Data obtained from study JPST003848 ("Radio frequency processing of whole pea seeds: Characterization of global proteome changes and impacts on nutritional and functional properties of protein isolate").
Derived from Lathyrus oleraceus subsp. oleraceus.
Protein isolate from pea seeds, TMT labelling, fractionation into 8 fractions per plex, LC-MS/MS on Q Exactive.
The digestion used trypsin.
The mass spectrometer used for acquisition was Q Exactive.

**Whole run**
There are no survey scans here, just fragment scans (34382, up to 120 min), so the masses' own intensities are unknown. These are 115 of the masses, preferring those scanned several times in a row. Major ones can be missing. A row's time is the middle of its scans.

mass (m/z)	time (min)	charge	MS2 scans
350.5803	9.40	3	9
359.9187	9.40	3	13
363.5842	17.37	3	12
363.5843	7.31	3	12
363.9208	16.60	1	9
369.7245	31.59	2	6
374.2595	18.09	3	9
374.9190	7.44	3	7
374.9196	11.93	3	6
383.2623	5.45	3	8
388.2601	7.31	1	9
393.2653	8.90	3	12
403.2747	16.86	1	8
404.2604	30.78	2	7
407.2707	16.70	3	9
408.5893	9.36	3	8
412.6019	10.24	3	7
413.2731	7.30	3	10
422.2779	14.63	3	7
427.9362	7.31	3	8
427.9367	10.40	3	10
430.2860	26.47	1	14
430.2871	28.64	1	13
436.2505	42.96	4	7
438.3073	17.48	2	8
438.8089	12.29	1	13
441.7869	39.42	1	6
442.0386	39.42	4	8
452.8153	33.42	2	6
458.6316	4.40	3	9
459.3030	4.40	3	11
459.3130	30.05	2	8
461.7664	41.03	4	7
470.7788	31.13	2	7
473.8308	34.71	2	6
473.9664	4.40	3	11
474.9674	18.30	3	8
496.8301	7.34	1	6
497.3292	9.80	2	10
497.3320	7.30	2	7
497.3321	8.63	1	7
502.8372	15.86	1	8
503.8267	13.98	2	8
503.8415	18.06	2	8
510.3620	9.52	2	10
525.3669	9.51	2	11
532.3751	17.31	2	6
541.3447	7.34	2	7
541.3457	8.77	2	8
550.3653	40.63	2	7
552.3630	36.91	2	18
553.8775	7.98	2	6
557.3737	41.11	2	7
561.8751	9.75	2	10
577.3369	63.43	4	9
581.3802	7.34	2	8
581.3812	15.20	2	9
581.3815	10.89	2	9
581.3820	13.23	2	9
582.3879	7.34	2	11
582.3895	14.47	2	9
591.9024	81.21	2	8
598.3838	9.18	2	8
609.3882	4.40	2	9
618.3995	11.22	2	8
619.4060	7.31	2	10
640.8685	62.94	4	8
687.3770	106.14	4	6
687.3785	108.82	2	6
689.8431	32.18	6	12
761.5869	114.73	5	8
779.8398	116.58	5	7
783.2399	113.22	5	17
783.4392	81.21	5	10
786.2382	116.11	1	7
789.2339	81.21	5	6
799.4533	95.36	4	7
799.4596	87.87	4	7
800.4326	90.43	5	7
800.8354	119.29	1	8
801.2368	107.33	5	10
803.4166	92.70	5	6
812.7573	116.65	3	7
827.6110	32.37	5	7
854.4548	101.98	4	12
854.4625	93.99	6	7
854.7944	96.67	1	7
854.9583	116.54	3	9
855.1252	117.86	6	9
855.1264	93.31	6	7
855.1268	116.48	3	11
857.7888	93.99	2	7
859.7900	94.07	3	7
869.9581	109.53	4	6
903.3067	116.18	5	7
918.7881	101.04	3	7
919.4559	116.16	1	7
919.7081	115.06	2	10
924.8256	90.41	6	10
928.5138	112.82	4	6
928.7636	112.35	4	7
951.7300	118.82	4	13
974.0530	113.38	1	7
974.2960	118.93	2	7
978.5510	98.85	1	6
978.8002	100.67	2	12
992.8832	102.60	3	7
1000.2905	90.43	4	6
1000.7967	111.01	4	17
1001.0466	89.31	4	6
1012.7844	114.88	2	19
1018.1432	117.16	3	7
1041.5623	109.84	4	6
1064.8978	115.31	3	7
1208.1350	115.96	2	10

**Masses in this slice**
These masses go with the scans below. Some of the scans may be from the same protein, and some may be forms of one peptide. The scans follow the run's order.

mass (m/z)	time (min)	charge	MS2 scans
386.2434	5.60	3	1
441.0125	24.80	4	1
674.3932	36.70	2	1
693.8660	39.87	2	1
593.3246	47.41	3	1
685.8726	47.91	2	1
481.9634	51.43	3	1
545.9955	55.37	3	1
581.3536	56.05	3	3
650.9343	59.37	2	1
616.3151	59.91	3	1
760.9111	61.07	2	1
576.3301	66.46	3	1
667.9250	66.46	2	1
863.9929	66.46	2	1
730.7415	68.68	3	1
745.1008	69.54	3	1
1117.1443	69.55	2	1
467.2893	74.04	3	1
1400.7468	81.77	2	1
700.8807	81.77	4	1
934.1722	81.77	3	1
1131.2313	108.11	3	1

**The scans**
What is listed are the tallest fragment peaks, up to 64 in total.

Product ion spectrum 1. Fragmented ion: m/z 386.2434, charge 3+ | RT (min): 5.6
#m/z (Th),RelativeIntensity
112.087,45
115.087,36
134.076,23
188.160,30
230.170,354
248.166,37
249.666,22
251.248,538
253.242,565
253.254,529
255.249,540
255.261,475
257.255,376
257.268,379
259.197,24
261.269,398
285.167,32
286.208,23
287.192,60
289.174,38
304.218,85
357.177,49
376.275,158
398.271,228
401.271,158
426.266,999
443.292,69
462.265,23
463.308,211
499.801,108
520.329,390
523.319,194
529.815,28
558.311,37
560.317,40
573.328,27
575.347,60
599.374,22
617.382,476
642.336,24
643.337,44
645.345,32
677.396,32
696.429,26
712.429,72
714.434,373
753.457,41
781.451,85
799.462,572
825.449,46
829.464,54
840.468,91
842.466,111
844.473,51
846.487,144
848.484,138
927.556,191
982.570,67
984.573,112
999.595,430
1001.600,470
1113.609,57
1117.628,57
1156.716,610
Marked peaks: [(112.087, "R-17 immonium"), (230.170, "intact tag"), (259.197, "a1"), (287.192, "b1"), (376.275, "y1"), (426.266, "b2-17"), (443.292, "b2"), (463.308, "y2"), (520.329, "y3"), (523.319, "b3-17"), (599.374, "y4-18"), (617.382, "y4"), (677.396, "b5-17"), (696.429, "y5-18"), (714.434, "y5"), (753.457, "a6"), (781.451, "b6"), (1156.716, "prec")]
Putative peptide: (tmt)-GRPPGSK(tmt)
How sure: probable
Next best: none
Source protein: H15 domain-containing protein (KIW84_010831, A0A9D5BEG9)

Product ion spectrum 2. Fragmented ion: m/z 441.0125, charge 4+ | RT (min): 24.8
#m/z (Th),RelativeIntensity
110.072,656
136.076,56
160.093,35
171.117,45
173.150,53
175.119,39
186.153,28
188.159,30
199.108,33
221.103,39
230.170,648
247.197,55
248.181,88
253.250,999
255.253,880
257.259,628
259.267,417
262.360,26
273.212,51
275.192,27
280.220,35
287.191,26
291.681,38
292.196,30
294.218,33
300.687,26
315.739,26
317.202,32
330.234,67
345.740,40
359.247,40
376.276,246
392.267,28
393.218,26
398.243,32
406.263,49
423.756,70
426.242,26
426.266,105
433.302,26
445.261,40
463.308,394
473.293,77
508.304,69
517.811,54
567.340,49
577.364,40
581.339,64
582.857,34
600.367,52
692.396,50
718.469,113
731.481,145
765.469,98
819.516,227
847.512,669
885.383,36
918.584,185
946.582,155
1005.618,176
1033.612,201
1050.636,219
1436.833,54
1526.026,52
Marked peaks: [(110.072, "H immonium"), (230.170, "intact tag"), (291.681, "y3-18^2"), (294.218, "b1^2"), (300.687, "y3^2"), (359.247, "y1-17"), (376.276, "y1"), (463.308, "y2"), (508.304, "b5-18^2"), (581.339, "b6^2"), (600.367, "y3"), (718.469, "b2"), (819.516, "a3"), (847.512, "b3"), (918.584, "a4"), (946.582, "b4"), (1005.618, "a5"), (1033.612, "b5")]
Putative peptide: (tmt)-K(tmt)MEVSQHSK(tmt)
How sure: secure
Next best: none
Source protein: 60S ribosomal protein L37A (KIW84_042347, A0A9D5ASG9)

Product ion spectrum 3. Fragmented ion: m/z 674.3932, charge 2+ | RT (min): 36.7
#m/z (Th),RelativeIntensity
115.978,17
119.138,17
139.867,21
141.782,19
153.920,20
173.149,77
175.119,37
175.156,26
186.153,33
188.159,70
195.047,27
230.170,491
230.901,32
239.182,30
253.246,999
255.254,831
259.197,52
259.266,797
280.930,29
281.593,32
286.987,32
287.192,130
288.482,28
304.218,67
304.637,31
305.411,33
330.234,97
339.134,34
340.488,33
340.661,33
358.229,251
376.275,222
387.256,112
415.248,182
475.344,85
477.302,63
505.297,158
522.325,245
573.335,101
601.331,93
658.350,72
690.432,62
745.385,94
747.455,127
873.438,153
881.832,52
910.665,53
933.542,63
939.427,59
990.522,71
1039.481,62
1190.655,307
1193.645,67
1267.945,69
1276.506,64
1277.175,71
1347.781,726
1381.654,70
Marked peaks: [(230.170, "intact tag"), (259.197, "a1"), (287.192, "b1"), (376.275, "y1"), (387.256, "a2"), (415.248, "b2"), (475.344, "y2"), (573.335, "a3"), (601.331, "b3"), (658.350, "b4"), (690.432, "y4"), (745.385, "b5"), (747.455, "y5"), (873.438, "b6"), (933.542, "y6"), (1347.781, "prec")]
Putative peptide: (tmt)-GQWGSQVK(tmt)
How sure: secure
Next best: none
Source protein: Exostosin GT47 domain-containing protein (KIW84_061130, A0A9D4W451)

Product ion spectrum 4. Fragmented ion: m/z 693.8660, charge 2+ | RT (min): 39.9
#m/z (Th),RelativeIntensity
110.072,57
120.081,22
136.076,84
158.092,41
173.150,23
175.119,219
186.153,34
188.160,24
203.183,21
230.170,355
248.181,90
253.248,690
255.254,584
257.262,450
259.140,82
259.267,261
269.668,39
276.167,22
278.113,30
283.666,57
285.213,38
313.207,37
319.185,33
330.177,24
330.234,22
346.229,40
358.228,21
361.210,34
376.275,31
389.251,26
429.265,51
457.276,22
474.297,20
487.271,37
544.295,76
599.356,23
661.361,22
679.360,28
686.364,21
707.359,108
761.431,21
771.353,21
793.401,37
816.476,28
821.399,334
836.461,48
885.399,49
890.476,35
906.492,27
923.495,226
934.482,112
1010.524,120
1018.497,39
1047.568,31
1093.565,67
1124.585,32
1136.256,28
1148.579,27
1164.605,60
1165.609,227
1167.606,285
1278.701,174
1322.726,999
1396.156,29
Marked peaks: [(136.076, "Y immonium"), (158.092, "y1-17"), (175.119, "y1"), (230.170, "intact tag"), (259.140, "y2-17"), (276.167, "y2"), (389.251, "y3"), (487.271, "b3-64"), (544.295, "b4-64"), (599.356, "y5-17"), (707.359, "b5-64"), (761.431, "y6-18"), (771.353, "b5"), (821.399, "b6-64"), (836.461, "y7"), (885.399, "b6"), (923.495, "y8"), (934.482, "b7-64"), (1010.524, "y9"), (1047.568, "b8-64"), (1093.565, "b8-18")]
Putative peptide: (tmt)-M(ox)SSGYNILTR
How sure: secure
Next best: none
Source protein: Proteasome subunit beta (KIW84_057504, A0A9D4X3D1)

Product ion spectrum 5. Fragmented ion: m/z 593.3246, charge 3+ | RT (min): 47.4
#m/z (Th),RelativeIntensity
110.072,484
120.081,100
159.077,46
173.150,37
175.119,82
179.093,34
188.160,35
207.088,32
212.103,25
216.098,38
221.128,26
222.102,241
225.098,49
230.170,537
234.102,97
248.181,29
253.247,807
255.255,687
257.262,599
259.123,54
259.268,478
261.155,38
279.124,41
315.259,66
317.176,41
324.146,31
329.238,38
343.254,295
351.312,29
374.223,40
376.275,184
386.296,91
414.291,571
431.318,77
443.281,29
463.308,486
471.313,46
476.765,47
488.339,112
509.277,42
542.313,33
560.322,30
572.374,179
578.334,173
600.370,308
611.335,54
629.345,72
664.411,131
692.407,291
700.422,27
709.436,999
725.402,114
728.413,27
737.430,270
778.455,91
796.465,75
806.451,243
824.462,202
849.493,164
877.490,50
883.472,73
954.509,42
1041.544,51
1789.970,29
Marked peaks: [(110.072, "H immonium"), (120.081, "F immonium"), (216.098, "internal SAG"), (230.170, "intact tag"), (315.259, "a1"), (343.254, "b1"), (376.275, "y1"), (386.296, "a2"), (414.291, "b2"), (463.308, "y2"), (476.765, "b7^2"), (560.322, "y3-18"), (572.374, "a3"), (578.334, "y3"), (600.370, "b3"), (709.436, "a4"), (725.402, "y4"), (737.430, "b4"), (796.465, "a5"), (806.451, "b5-18"), (824.462, "b5"), (877.490, "b6-18"), (883.472, "y6"), (954.509, "y7"), (1041.544, "y8")]
Putative peptide: (tmt)-LAWHSAGTFDSK(tmt)
How sure: secure
Next best: none
Source protein: L-ascorbate peroxidase, cytosolic (APX1, P48534)

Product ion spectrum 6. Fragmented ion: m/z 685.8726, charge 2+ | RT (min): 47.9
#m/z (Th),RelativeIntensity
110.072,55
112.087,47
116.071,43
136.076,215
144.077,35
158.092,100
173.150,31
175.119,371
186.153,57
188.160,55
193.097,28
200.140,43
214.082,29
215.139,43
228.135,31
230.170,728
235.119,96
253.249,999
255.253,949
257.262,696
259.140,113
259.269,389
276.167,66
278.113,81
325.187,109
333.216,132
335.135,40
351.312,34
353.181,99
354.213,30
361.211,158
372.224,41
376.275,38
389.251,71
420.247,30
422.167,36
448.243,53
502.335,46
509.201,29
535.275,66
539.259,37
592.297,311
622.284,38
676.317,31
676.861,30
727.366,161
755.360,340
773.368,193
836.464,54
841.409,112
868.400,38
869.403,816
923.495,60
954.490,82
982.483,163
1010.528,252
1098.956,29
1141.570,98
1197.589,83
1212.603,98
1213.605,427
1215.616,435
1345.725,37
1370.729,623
Against scan 4, this peptide measures about 15.99 Da lighter. The peaks in common include that scan's y1, y2, y3, y7, y8 and y9. Moved by the same mass: scan 4's b5 to 755.360, b6 to 869.403.
Marked peaks: [(112.087, "R-17 immonium"), (136.076, "Y immonium"), (158.092, "y1-17"), (175.119, "y1"), (230.170, "intact tag"), (259.140, "y2-17"), (276.167, "y2"), (333.216, "a1"), (335.135, "internal GYN"), (361.211, "b1"), (372.224, "y3-17"), (389.251, "y3"), (420.247, "a2"), (422.167, "internal SGYN"), (448.243, "b2"), (502.335, "y4"), (535.275, "b3"), (592.297, "b4"), (676.861, "prec-18^2"), (727.366, "a5"), (755.360, "b5"), (836.464, "y7"), (841.409, "a6"), (869.403, "b6"), (923.495, "y8"), (954.490, "a7"), (982.483, "b7"), (1010.528, "y9"), (1370.729, "prec")]
Putative peptide: (tmt)-MSSGYNILTR
How sure: secure
Next best: none
Source protein: Proteasome subunit beta (KIW84_057504, A0A9D4X3D1)

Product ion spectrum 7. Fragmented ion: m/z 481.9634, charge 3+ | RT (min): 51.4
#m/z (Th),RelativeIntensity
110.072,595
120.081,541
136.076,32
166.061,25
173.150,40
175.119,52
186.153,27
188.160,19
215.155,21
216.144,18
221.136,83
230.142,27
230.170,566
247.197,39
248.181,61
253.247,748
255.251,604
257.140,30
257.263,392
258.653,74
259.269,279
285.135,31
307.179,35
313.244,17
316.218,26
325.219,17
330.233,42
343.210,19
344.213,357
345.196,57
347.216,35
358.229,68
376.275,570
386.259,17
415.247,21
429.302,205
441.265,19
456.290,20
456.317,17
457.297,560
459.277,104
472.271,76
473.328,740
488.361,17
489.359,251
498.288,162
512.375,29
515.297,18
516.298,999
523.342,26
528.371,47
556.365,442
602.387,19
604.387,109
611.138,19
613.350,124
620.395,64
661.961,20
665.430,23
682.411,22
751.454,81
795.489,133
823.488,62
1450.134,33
Marked peaks: [(110.072, "H immonium"), (120.081, "F immonium"), (230.170, "intact tag"), (316.218, "a1"), (344.213, "b1"), (347.216, "b4^2"), (376.275, "y1"), (429.302, "a2"), (457.297, "b2"), (489.359, "y2"), (528.371, "a3"), (556.365, "b3"), (604.387, "y3"), (751.454, "y4")]
Putative peptide: (tmt)-NIVHFDLK(tmt)
How sure: secure
Next best: none
Source protein: Protein kinase domain-containing protein (KIW84_010540, A0A9D5BBJ6)
Further peaks fit a co-eluting peptide: (tmt)-QTGPPIFPK(tmt)/3 at m/z 481.63, with b2 459.277, y2 473.328, b3 516.298, b4 613.350, y3 620.395, b6 823.488

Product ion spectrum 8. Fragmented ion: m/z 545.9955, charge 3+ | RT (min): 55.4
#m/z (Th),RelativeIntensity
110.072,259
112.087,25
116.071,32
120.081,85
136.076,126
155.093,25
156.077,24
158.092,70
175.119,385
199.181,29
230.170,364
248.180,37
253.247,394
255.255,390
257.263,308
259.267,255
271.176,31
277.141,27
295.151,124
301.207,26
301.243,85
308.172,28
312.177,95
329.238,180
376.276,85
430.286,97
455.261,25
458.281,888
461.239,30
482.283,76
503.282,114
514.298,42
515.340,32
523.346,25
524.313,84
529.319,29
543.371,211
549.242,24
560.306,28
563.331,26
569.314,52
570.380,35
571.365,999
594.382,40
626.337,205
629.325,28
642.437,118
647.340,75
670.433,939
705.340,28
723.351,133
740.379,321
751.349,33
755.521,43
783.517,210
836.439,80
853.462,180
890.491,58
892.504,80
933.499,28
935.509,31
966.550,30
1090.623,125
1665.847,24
Marked peaks: [(110.072, "H immonium"), (112.087, "R-17 immonium"), (158.092, "y1-17"), (175.119, "y1"), (230.170, "intact tag"), (295.151, "y2-17"), (301.243, "a1"), (308.172, "internal GIH"), (312.177, "y2"), (329.238, "b1"), (430.286, "a2"), (458.281, "b2"), (482.283, "y4"), (543.371, "a3"), (569.314, "y5"), (571.365, "b3"), (626.337, "y6"), (642.437, "a4"), (670.433, "b4"), (723.351, "y7-17"), (740.379, "y7"), (755.521, "a5"), (783.517, "b5"), (836.439, "y8-17"), (853.462, "y8"), (966.550, "y9")]
Putative peptide: (tmt)-VEIVILNGSGIHR
How sure: secure
Next best: none
Source protein: Proteasome subunit beta (KIW84_057504, A0A9D4X3D1)

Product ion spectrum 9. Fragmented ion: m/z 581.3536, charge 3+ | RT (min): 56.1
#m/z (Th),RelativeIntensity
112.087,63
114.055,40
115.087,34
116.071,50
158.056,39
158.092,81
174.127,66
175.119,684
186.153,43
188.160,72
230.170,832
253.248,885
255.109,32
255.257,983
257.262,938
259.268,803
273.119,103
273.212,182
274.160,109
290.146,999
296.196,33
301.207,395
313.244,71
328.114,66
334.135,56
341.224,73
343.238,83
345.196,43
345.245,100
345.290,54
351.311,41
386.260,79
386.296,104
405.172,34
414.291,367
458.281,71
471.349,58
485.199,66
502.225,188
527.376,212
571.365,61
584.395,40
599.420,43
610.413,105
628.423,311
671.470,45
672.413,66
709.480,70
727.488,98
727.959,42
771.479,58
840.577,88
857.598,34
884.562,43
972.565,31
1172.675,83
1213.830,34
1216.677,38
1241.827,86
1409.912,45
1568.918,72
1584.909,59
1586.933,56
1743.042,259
Marked peaks: [(112.087, "R-17 immonium"), (158.092, "y1-17"), (175.119, "y1"), (230.170, "intact tag"), (273.119, "y2-17"), (290.146, "y2"), (405.172, "y3"), (485.199, "y4-17"), (502.225, "y4"), (972.565, "y6")]
Putative peptide: (tmt)-RRLDIK(tmt)PDDR
How sure: secure
Next best: none
Source protein: Uncharacterized protein (KIW84_012544, A0A9D5BHU0)

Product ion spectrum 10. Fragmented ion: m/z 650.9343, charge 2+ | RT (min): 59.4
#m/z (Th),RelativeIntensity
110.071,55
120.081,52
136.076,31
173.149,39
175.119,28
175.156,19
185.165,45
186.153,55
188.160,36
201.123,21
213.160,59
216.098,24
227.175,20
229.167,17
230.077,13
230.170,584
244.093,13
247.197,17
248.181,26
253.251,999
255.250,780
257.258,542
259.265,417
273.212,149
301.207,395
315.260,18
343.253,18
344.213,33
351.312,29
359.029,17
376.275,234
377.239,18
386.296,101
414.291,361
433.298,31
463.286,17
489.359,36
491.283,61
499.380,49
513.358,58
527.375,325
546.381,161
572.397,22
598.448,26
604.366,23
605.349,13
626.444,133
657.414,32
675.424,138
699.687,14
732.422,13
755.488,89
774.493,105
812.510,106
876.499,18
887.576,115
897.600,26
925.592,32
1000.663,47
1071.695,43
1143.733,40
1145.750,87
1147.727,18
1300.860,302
Marked peaks: [(230.170, "intact tag"), (273.212, "a1"), (301.207, "b1"), (376.275, "y1"), (386.296, "a2"), (414.291, "b2"), (489.359, "y2"), (499.380, "a3"), (527.375, "b3"), (546.381, "y3"), (598.448, "a4"), (626.444, "b4"), (657.414, "y4-18"), (675.424, "y4"), (755.488, "b5"), (774.493, "y5"), (812.510, "b6"), (887.576, "y6"), (897.600, "a7"), (925.592, "b7"), (1000.663, "y7"), (1300.860, "prec")]
Putative peptide: (tmt)-AILVEGLK(tmt)
How sure: secure
Next best: none
Source protein: Aminotransferase class I/classII large domain-containing protein (KIW84_053899, A0A9D4WRM8)

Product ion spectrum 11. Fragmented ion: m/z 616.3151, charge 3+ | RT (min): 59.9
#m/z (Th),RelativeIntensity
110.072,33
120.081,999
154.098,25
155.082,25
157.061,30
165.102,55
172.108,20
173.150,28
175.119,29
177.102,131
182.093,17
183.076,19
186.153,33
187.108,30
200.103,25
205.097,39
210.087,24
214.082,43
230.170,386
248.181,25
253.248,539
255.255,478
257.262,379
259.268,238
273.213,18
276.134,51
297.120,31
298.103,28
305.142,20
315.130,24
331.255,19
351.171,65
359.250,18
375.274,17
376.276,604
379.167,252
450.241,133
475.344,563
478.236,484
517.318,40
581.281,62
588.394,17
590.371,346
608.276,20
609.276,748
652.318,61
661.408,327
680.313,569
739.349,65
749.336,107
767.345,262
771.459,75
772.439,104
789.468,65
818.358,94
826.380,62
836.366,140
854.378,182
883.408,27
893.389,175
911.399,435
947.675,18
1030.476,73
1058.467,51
Marked peaks: [(120.081, "F immonium"), (172.108, "internal QA-28"), (177.102, "internal GF-28"), (200.103, "internal QA"), (205.097, "internal GF"), (230.170, "intact tag"), (276.134, "internal FQ"), (315.130, "internal QAD"), (351.171, "a1"), (359.250, "y1-17"), (376.276, "y1"), (379.167, "b1"), (450.241, "a2"), (475.344, "y2"), (478.236, "b2"), (581.281, "a3"), (590.371, "y3"), (609.276, "b3"), (652.318, "a4"), (661.408, "y4"), (680.313, "b4"), (739.349, "a5"), (749.336, "b5-18"), (767.345, "b5"), (771.459, "y5-18"), (772.439, "y5-17"), (789.468, "y5"), (826.380, "a6"), (836.366, "b6-18"), (854.378, "b6"), (883.408, "a7"), (893.389, "b7-18"), (911.399, "b7"), (1030.476, "a8"), (1058.467, "b8")]
Putative peptide: [+229.1629]-C[+45.9877]VMASSGFQADVK[+229.1629]
How sure: probable
Next best: none
Source protein: Proteasome subunit beta (KIW84_057504, A0A9D4X3D1)

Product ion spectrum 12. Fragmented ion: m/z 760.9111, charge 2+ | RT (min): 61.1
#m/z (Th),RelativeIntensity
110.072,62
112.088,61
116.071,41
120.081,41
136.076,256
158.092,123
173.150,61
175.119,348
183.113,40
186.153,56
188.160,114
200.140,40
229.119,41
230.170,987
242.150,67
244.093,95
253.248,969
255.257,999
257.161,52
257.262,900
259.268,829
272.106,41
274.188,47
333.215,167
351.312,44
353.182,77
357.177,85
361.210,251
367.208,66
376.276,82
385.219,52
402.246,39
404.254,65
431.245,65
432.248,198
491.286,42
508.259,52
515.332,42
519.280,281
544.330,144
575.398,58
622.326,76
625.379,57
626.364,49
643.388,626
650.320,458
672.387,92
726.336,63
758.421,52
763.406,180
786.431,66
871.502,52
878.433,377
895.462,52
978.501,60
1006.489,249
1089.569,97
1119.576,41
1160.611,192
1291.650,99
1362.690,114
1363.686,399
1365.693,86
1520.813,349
Marked peaks: [(112.088, "R-17 immonium"), (158.092, "y1-17"), (175.119, "y1"), (230.170, "intact tag"), (257.161, "y2-17"), (274.188, "y2"), (333.215, "a1"), (357.177, "internal IDQ"), (361.210, "b1"), (385.219, "y3-17"), (402.246, "y3"), (404.254, "a2"), (432.248, "b2"), (491.286, "a3"), (515.332, "y4"), (519.280, "b3"), (622.326, "a4"), (626.364, "y5-17"), (643.388, "y5"), (650.320, "b4"), (758.421, "y6"), (763.406, "b5"), (871.502, "y7"), (878.433, "b6"), (978.501, "a7"), (1006.489, "b7"), (1089.569, "y9"), (1119.576, "b8"), (1160.611, "y10"), (1520.813, "prec")]
Putative peptide: (tmt)-MASMIDQLQVR
How sure: secure
Next best: none
Source protein: glucan endo-1,3-beta-D-glucosidase (KIW84_034213, A0A9D4Y3F1)

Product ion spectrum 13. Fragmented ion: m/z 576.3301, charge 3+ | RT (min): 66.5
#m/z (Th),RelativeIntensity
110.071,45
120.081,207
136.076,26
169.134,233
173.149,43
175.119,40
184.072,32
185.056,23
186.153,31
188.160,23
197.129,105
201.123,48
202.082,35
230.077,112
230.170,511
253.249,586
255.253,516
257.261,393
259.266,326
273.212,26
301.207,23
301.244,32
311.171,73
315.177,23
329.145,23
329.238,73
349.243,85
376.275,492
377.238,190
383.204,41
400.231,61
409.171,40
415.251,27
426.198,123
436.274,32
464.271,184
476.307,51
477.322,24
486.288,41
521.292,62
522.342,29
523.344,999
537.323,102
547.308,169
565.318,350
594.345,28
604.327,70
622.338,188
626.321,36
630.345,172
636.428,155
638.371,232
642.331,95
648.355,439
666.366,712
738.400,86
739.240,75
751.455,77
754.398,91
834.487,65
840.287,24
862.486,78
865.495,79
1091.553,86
Marked peaks: [(120.081, "F immonium"), (169.134, "internal PV-28"), (197.129, "internal PV"), (202.082, "internal ND-28"), (230.077, "internal ND"), (230.170, "intact tag"), (311.171, "internal PVN"), (329.145, "internal VND"), (349.243, "a1"), (376.275, "y1"), (377.238, "b1"), (426.198, "internal PVND"), (436.274, "a2"), (464.271, "b2"), (523.344, "y2"), (537.323, "a3"), (547.308, "b3-18"), (565.318, "b3"), (636.428, "y3"), (638.371, "a4"), (648.355, "b4-18"), (666.366, "b4"), (751.455, "y4"), (834.487, "a6"), (862.486, "b6"), (865.495, "y5"), (1091.553, "b8")]
Putative peptide: (tmt)-FSTTPVNDIFK(tmt)
How sure: secure
Next best: none
Source protein: Glutaredoxin-dependent peroxiredoxin (prx, Q6KBB1)

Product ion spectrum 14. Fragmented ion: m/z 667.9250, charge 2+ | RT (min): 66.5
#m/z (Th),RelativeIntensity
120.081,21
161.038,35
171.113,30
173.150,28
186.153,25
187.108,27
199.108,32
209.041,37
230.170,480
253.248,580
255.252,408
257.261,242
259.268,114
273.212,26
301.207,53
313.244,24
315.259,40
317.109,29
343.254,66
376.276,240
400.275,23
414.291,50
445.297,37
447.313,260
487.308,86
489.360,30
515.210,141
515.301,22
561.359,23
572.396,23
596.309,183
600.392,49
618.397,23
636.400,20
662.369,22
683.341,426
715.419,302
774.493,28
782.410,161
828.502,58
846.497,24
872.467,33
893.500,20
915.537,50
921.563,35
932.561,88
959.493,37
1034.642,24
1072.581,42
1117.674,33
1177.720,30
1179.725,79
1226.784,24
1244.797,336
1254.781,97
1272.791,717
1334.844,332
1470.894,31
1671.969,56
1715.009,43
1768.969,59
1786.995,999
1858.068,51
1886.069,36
Marked peaks: [(120.081, "F immonium"), (230.170, "intact tag"), (273.212, "a1"), (301.207, "b1"), (376.276, "y1"), (414.291, "b2"), (489.360, "y2"), (561.359, "b3"), (600.392, "y3-18"), (618.397, "y3"), (774.493, "y5"), (846.497, "b6"), (921.563, "y6"), (1034.642, "y7"), (1334.844, "prec")]
Putative peptide: (tmt)-ALFGVELK(tmt)
How sure: probable
Next best: none
Source protein: Ubiquitin carboxyl-terminal hydrolase (KIW84_045938, A0A9D5AXF6)

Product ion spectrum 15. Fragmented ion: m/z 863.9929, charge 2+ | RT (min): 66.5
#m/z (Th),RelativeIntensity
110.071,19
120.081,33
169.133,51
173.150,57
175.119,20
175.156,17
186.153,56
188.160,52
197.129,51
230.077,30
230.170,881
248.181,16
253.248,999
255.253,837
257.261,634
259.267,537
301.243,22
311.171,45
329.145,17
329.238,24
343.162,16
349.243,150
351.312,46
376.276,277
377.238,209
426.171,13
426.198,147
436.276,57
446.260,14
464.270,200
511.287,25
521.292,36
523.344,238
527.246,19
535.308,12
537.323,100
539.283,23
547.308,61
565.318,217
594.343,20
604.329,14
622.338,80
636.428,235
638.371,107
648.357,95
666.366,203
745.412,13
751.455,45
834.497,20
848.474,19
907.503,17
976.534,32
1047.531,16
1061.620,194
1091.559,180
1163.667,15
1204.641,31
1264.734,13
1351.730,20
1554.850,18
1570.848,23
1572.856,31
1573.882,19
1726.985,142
Same neutral mass as scan 13, at another charge and at about the same time. The peaks in common include scan 13's b2, b3, b4, b8, y1, y2, y3 and y4.
Marked peaks: [(120.081, "F immonium"), (230.170, "intact tag"), (311.171, "internal PVN"), (329.145, "internal VND"), (343.162, "internal NDI"), (349.243, "a1"), (376.276, "y1"), (377.238, "b1"), (426.198, "internal PVND"), (436.276, "a2"), (446.260, "b2-18"), (464.270, "b2"), (523.344, "y2"), (537.323, "a3"), (539.283, "internal PVNDI"), (547.308, "b3-18"), (565.318, "b3"), (636.428, "y3"), (638.371, "a4"), (648.357, "b4-18"), (666.366, "b4"), (745.412, "b5-18"), (751.455, "y4"), (848.474, "y5-17"), (976.534, "b7"), (1061.620, "y7"), (1091.559, "b8"), (1204.641, "b9"), (1726.985, "prec")]
Putative peptide: (tmt)-FSTTPVNDIFK(tmt)
How sure: secure
Next best: none
Source protein: Glutaredoxin-dependent peroxiredoxin (prx, Q6KBB1)

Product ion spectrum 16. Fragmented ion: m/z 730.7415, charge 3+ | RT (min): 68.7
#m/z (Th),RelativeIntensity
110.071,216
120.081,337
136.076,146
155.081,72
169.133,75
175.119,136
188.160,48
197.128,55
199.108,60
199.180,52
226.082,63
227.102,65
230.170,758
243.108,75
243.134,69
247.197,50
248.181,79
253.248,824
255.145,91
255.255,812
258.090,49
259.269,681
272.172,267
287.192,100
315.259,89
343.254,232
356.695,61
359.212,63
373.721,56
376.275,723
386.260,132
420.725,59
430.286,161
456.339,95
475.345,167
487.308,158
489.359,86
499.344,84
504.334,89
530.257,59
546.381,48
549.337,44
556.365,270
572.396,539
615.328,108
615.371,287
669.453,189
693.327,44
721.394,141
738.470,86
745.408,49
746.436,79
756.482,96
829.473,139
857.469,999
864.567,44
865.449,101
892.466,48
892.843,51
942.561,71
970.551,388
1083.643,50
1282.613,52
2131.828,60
Marked peaks: [(230.170, "intact tag"), (315.259, "a1"), (343.254, "b1"), (376.275, "y1"), (430.286, "b2"), (475.345, "y2"), (487.308, "b3"), (572.396, "y3"), (615.371, "b4"), (721.394, "y4"), (829.473, "a6"), (857.469, "b6"), (865.449, "y6"), (942.561, "a7"), (970.551, "b7"), (1083.643, "b8")]
Putative peptide: [+229.1629]-LSGQNQIILEGSC[+45.9877]PVK[+229.1629]
How sure: probable
Next best: none
Source protein: Alpha-L-fucosidase 2 (KIW84_065838, A0A9D4WHX2)

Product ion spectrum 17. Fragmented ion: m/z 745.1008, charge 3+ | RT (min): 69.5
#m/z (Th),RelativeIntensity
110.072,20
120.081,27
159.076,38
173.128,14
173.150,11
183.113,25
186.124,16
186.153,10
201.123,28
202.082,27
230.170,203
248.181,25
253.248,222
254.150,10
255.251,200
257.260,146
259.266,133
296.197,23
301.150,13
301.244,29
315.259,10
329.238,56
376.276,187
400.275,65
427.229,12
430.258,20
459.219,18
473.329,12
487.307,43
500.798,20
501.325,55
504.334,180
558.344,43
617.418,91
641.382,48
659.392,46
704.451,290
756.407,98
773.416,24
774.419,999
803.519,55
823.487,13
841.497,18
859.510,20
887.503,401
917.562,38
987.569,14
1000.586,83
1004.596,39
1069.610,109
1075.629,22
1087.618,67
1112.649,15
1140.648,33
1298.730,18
Marked peaks: [(159.076, "internal TG"), (173.128, "internal LS-28"), (183.113, "internal LS-18"), (201.123, "internal LS"), (202.082, "internal SN"), (230.170, "intact tag"), (301.150, "internal SNV"), (301.244, "a1"), (329.238, "b1"), (376.276, "y1"), (400.275, "b2"), (473.329, "a3"), (487.307, "y2-17"), (501.325, "b3"), (504.334, "y2"), (558.344, "b4"), (617.418, "y3"), (641.382, "b5-18"), (659.392, "b5"), (704.451, "y4"), (756.407, "b6-18"), (774.419, "b6"), (803.519, "y5"), (859.510, "a7"), (887.503, "b7"), (917.562, "y6"), (987.569, "y7-17"), (1000.586, "b8"), (1004.596, "y7"), (1069.610, "b9-18"), (1075.629, "y8"), (1087.618, "b9"), (1140.648, "b10-18")]
Putative peptide: (tmt)-VATGTDILSAASNVSLQK(tmt)
How sure: secure
Next best: none
Source protein: Glutaredoxin-dependent peroxiredoxin (prx, Q6KBB1)

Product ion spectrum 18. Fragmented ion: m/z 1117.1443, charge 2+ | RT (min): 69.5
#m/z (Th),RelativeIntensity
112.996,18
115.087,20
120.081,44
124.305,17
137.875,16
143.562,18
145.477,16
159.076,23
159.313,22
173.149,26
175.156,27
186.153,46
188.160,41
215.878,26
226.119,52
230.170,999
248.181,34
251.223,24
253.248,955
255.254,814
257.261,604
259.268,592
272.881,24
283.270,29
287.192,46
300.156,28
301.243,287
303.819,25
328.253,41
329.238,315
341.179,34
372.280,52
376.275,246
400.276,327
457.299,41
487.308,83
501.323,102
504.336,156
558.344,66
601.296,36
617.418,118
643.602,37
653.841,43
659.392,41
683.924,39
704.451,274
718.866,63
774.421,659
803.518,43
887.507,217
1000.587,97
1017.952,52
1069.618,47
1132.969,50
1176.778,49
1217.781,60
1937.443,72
Same neutral mass as scan 17, in a different charge state and at about the same time. Shared peaks include scan 17's b6, b7, b8, y1, y2, y3, y4 and y5.
Marked peaks: [(230.170, "intact tag"), (301.243, "a1"), (329.238, "b1"), (372.280, "a2"), (376.275, "y1"), (400.276, "b2"), (487.308, "y2-17"), (501.323, "b3"), (504.336, "y2"), (558.344, "b4"), (617.418, "y3"), (659.392, "b5"), (704.451, "y4"), (774.421, "b6"), (803.518, "y5"), (887.507, "b7"), (1000.587, "b8"), (1069.618, "b9-18")]
Putative peptide: (tmt)-VATGTDILSAASNVSLQK(tmt)
How sure: secure
Next best: none
Source protein: Glutaredoxin-dependent peroxiredoxin (prx, Q6KBB1)

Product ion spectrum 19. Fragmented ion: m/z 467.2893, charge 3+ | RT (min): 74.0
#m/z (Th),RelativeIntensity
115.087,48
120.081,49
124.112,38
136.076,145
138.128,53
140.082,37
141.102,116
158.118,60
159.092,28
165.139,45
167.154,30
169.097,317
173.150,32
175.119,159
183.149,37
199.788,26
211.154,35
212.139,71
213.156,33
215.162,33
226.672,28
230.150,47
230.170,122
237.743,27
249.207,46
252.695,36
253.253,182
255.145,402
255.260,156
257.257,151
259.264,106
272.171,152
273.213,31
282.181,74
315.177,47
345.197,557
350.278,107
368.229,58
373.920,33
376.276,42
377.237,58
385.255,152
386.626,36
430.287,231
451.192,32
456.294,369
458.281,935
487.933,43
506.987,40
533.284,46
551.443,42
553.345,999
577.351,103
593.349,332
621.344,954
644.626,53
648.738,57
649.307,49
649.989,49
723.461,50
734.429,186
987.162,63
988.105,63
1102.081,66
Marked peaks: [(136.076, "Y immonium"), (141.102, "internal PA-28"), (169.097, "internal PA"), (175.119, "y1"), (230.170, "intact tag"), (255.145, "y2-17"), (272.171, "y2"), (282.181, "internal LPA"), (345.197, "b1"), (368.229, "y3-17"), (385.255, "y3"), (430.287, "a2"), (456.294, "y4"), (458.281, "b2"), (553.345, "y5"), (593.349, "a3"), (621.344, "b3"), (734.429, "b4")]
Putative peptide: (tmt)-DLYLLPALPR
How sure: secure
Next best: none
Source protein: Alpha-L-fucosidase 2 (KIW84_065838, A0A9D4WHX2)

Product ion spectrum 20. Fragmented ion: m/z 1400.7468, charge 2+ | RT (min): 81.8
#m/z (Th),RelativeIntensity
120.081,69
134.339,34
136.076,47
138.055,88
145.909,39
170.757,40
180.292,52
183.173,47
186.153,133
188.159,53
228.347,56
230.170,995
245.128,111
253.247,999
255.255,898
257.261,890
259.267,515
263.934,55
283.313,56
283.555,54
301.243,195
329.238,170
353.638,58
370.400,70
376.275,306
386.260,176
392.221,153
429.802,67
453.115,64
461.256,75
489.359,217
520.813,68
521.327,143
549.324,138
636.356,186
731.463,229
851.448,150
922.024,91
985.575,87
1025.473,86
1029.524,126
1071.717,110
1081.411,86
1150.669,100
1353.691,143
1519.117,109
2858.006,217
Marked peaks: [(120.081, "F immonium"), (136.076, "Y immonium"), (230.170, "intact tag"), (301.243, "a1"), (329.238, "b1"), (376.275, "y1"), (386.260, "b2"), (489.359, "y2"), (521.327, "a3"), (549.324, "b3"), (636.356, "b4"), (731.463, "y4"), (851.448, "b6"), (1353.691, "b12")]
Putative peptide: (tmt)-VGYSSQGSGSTLIMPFLDNQLK(tmt)
How sure: probable
Next best: none
Source protein: Proteasome subunit beta (KIW84_057504, A0A9D4X3D1)

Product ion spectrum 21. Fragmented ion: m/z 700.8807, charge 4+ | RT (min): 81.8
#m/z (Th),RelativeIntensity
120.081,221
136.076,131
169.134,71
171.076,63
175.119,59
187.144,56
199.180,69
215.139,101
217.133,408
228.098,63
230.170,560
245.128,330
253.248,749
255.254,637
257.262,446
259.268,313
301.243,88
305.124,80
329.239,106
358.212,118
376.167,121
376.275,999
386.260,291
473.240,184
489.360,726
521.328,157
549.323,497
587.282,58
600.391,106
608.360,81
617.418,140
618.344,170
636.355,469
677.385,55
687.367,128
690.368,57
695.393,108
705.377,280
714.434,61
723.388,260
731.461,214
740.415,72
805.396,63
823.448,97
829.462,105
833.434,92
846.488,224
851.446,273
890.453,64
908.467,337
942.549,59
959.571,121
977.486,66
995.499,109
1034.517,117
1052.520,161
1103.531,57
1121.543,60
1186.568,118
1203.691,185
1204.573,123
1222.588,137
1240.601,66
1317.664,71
The same neutral mass as scan 20, at another charge and at about the same time. The peaks in common include that scan's b1, b2, b3, b4, b6, y1, y2 and y4.
Marked peaks: [(120.081, "F immonium"), (136.076, "Y immonium"), (187.144, "internal TL-28"), (215.139, "internal TL"), (217.133, "internal PF-28"), (230.170, "intact tag"), (245.128, "internal PF"), (301.243, "a1"), (329.239, "b1"), (358.212, "internal PFL"), (376.167, "internal MPF"), (376.275, "y1"), (386.260, "b2"), (473.240, "internal PFLD"), (489.360, "y2"), (521.328, "a3"), (549.323, "b3"), (587.282, "internal PFLDN"), (600.391, "y3-17"), (608.360, "a4"), (617.418, "y3"), (618.344, "b4-18"), (636.355, "b4"), (695.393, "a5"), (705.377, "b5-18"), (714.434, "y4-17"), (723.388, "b5"), (731.461, "y4"), (823.448, "a6"), (829.462, "y5-17"), (833.434, "b6-18"), (846.488, "y5"), (851.446, "b6"), (890.453, "b7-18"), (908.467, "b7"), (942.549, "y6-17"), (959.571, "y6"), (977.486, "b8-18"), (995.499, "b8"), (1034.517, "b9-18"), (1052.520, "b9"), (1121.543, "b10-18"), (1203.691, "y8"), (1222.588, "b11-18"), (1240.601, "b11")]
Putative peptide: (tmt)-VGYSSQGSGSTLIMPFLDNQLK(tmt)
How sure: secure
Next best: none
Source protein: Proteasome subunit beta (KIW84_057504, A0A9D4X3D1)

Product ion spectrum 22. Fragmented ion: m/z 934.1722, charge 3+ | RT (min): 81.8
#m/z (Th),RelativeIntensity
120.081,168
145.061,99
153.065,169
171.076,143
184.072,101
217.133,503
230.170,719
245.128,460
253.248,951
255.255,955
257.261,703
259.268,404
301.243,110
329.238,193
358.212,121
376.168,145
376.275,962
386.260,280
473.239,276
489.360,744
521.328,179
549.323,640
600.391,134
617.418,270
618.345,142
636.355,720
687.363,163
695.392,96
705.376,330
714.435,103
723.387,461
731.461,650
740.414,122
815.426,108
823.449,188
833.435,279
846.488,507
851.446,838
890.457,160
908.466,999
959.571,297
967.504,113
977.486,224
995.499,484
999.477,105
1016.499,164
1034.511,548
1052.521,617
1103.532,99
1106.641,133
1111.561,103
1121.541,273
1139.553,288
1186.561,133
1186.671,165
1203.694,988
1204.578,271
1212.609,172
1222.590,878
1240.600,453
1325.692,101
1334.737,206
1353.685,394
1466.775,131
Same neutral mass as scan 21, at another charge and at about the same time. Shared peaks include scan 21's b11, y1, y2, y3, y4, y5, y6 and y8.
Marked peaks: [(120.081, "F immonium"), (145.061, "internal GS"), (217.133, "internal PF-28"), (230.170, "intact tag"), (245.128, "internal PF"), (301.243, "a1"), (329.238, "b1"), (358.212, "internal PFL"), (376.168, "internal MPF"), (376.275, "y1"), (386.260, "b2"), (473.239, "internal PFLD"), (489.360, "y2"), (521.328, "a3"), (549.323, "b3"), (600.391, "y3-17"), (617.418, "y3"), (618.345, "b4-18"), (636.355, "b4"), (695.392, "a5"), (705.376, "b5-18"), (714.435, "y4-17"), (723.387, "b5"), (731.461, "y4"), (823.449, "a6"), (833.435, "b6-18"), (846.488, "y5"), (851.446, "b6"), (890.457, "b7-18"), (908.466, "b7"), (959.571, "y6"), (967.504, "a8"), (977.486, "b8-18"), (995.499, "b8"), (1034.511, "b9-18"), (1052.521, "b9"), (1106.641, "y7"), (1111.561, "a10"), (1121.541, "b10-18"), (1139.553, "b10"), (1186.671, "y8-17"), (1203.694, "y8"), (1212.609, "a11"), (1222.590, "b11-18"), (1240.600, "b11"), (1325.692, "a12"), (1334.737, "y9"), (1353.685, "b12"), (1466.775, "b13")]
Putative peptide: (tmt)-VGYSSQGSGSTLIMPFLDNQLK(tmt)
How sure: secure
Next best: none
Source protein: Proteasome subunit beta (KIW84_057504, A0A9D4X3D1)

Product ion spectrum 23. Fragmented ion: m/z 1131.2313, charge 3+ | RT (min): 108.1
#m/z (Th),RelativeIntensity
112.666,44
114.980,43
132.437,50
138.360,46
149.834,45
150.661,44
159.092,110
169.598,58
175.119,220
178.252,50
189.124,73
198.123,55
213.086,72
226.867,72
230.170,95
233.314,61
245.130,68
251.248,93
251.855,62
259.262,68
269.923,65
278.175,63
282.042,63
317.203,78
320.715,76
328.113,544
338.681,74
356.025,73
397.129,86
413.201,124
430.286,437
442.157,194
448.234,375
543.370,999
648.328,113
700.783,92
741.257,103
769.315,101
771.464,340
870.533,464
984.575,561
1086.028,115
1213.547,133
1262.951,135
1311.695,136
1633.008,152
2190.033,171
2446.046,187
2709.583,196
Marked peaks: [(159.092, "W immonium"), (175.119, "y1"), (213.086, "internal PD"), (230.170, "intact tag"), (317.203, "b1"), (328.113, "internal PDD"), (430.286, "b2"), (442.157, "internal NPDD"), (448.234, "y4"), (543.370, "b3"), (771.464, "b5"), (870.533, "b6"), (984.575, "b7")]
Putative peptide: (tmt)-SLLPMVNPDDIVFGGWDISNMNLADAMAR
How sure: probable
Next best: none
Source protein: inositol-3-phosphate synthase (KIW84_052674, A0A9D4WQZ3)

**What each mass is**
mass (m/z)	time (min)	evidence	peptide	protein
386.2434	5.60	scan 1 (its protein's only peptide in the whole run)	(tmt)-GRPPGSK(tmt)	H15 domain-containing protein (A0A9D5BEG9) (rests on one peptide)
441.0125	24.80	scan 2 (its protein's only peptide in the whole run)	(tmt)-K(tmt)MEVSQHSK(tmt)	60S ribosomal protein L37A (A0A9D5ASG9) (rests on one peptide)
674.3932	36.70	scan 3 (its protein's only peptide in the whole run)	(tmt)-GQWGSQVK(tmt)	Exostosin GT47 domain-containing protein (A0A9D4W451) (rests on one peptide)
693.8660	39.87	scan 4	(tmt)-M(ox)SSGYNILTR	Proteasome subunit beta (A0A9D4X3D1)
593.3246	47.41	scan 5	(tmt)-LAWHSAGTFDSK(tmt)	APX1
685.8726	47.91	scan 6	(tmt)-MSSGYNILTR	Proteasome subunit beta (A0A9D4X3D1)
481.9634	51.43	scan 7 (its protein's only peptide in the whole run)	(tmt)-NIVHFDLK(tmt)	Protein kinase domain-containing protein (A0A9D5BBJ6) (rests on one peptide)
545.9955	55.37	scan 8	(tmt)-VEIVILNGSGIHR	Proteasome subunit beta (A0A9D4X3D1)
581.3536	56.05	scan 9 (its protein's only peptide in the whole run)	(tmt)-RRLDIK(tmt)PDDR	Uncharacterized protein (A0A9D5BHU0) (rests on one peptide)
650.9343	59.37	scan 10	(tmt)-AILVEGLK(tmt)	Aminotransferase class I/classII large domain-containing protein (A0A9D4WRM8)
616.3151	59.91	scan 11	[+229.1629]-C[+45.9877]VMASSGFQADVK[+229.1629]	Proteasome subunit beta (A0A9D4X3D1)
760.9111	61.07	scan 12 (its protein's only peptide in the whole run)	(tmt)-MASMIDQLQVR	glucan endo-1,3-beta-D-glucosidase (A0A9D4Y3F1) (rests on one peptide)
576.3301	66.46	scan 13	(tmt)-FSTTPVNDIFK(tmt)	prx
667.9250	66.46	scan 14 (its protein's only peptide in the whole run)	(tmt)-ALFGVELK(tmt)	Ubiquitin carboxyl-terminal hydrolase (A0A9D5AXF6) (rests on one peptide)
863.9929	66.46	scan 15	(tmt)-FSTTPVNDIFK(tmt)	prx
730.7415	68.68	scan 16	[+229.1629]-LSGQNQIILEGSC[+45.9877]PVK[+229.1629]	Alpha-L-fucosidase 2 (A0A9D4WHX2)
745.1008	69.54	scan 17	(tmt)-VATGTDILSAASNVSLQK(tmt)	prx
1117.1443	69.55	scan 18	(tmt)-VATGTDILSAASNVSLQK(tmt)	prx
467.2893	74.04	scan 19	(tmt)-DLYLLPALPR	Alpha-L-fucosidase 2 (A0A9D4WHX2)
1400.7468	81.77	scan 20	(tmt)-VGYSSQGSGSTLIMPFLDNQLK(tmt)	Proteasome subunit beta (A0A9D4X3D1)
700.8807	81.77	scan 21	(tmt)-VGYSSQGSGSTLIMPFLDNQLK(tmt)	Proteasome subunit beta (A0A9D4X3D1)
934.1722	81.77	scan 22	(tmt)-VGYSSQGSGSTLIMPFLDNQLK(tmt)	Proteasome subunit beta (A0A9D4X3D1)
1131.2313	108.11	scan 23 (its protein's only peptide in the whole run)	(tmt)-SLLPMVNPDDIVFGGWDISNMNLADAMAR	inositol-3-phosphate synthase (A0A9D4WQZ3) (rests on one peptide)

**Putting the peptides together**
- Scans 4, 6, 8, 11, 20, 21 and 22: 4 peptides of Proteasome subunit beta (KIW84_057504, A0A9D4X3D1). These scans cover residues 35-44, 56-68, 139-160 and 203-215 of its 223 residues.
- Scans 13, 15, 17 and 18: 2 peptides of Glutaredoxin-dependent peroxiredoxin (prx, Q6KBB1). These scans cover residues 31-48 and 60-70 of its 199 residues.
- Scans 16 and 19: 2 peptides of Alpha-L-fucosidase 2 (KIW84_065838, A0A9D4WHX2). These scans cover residues 211-226 and 741-750 of its 830 residues.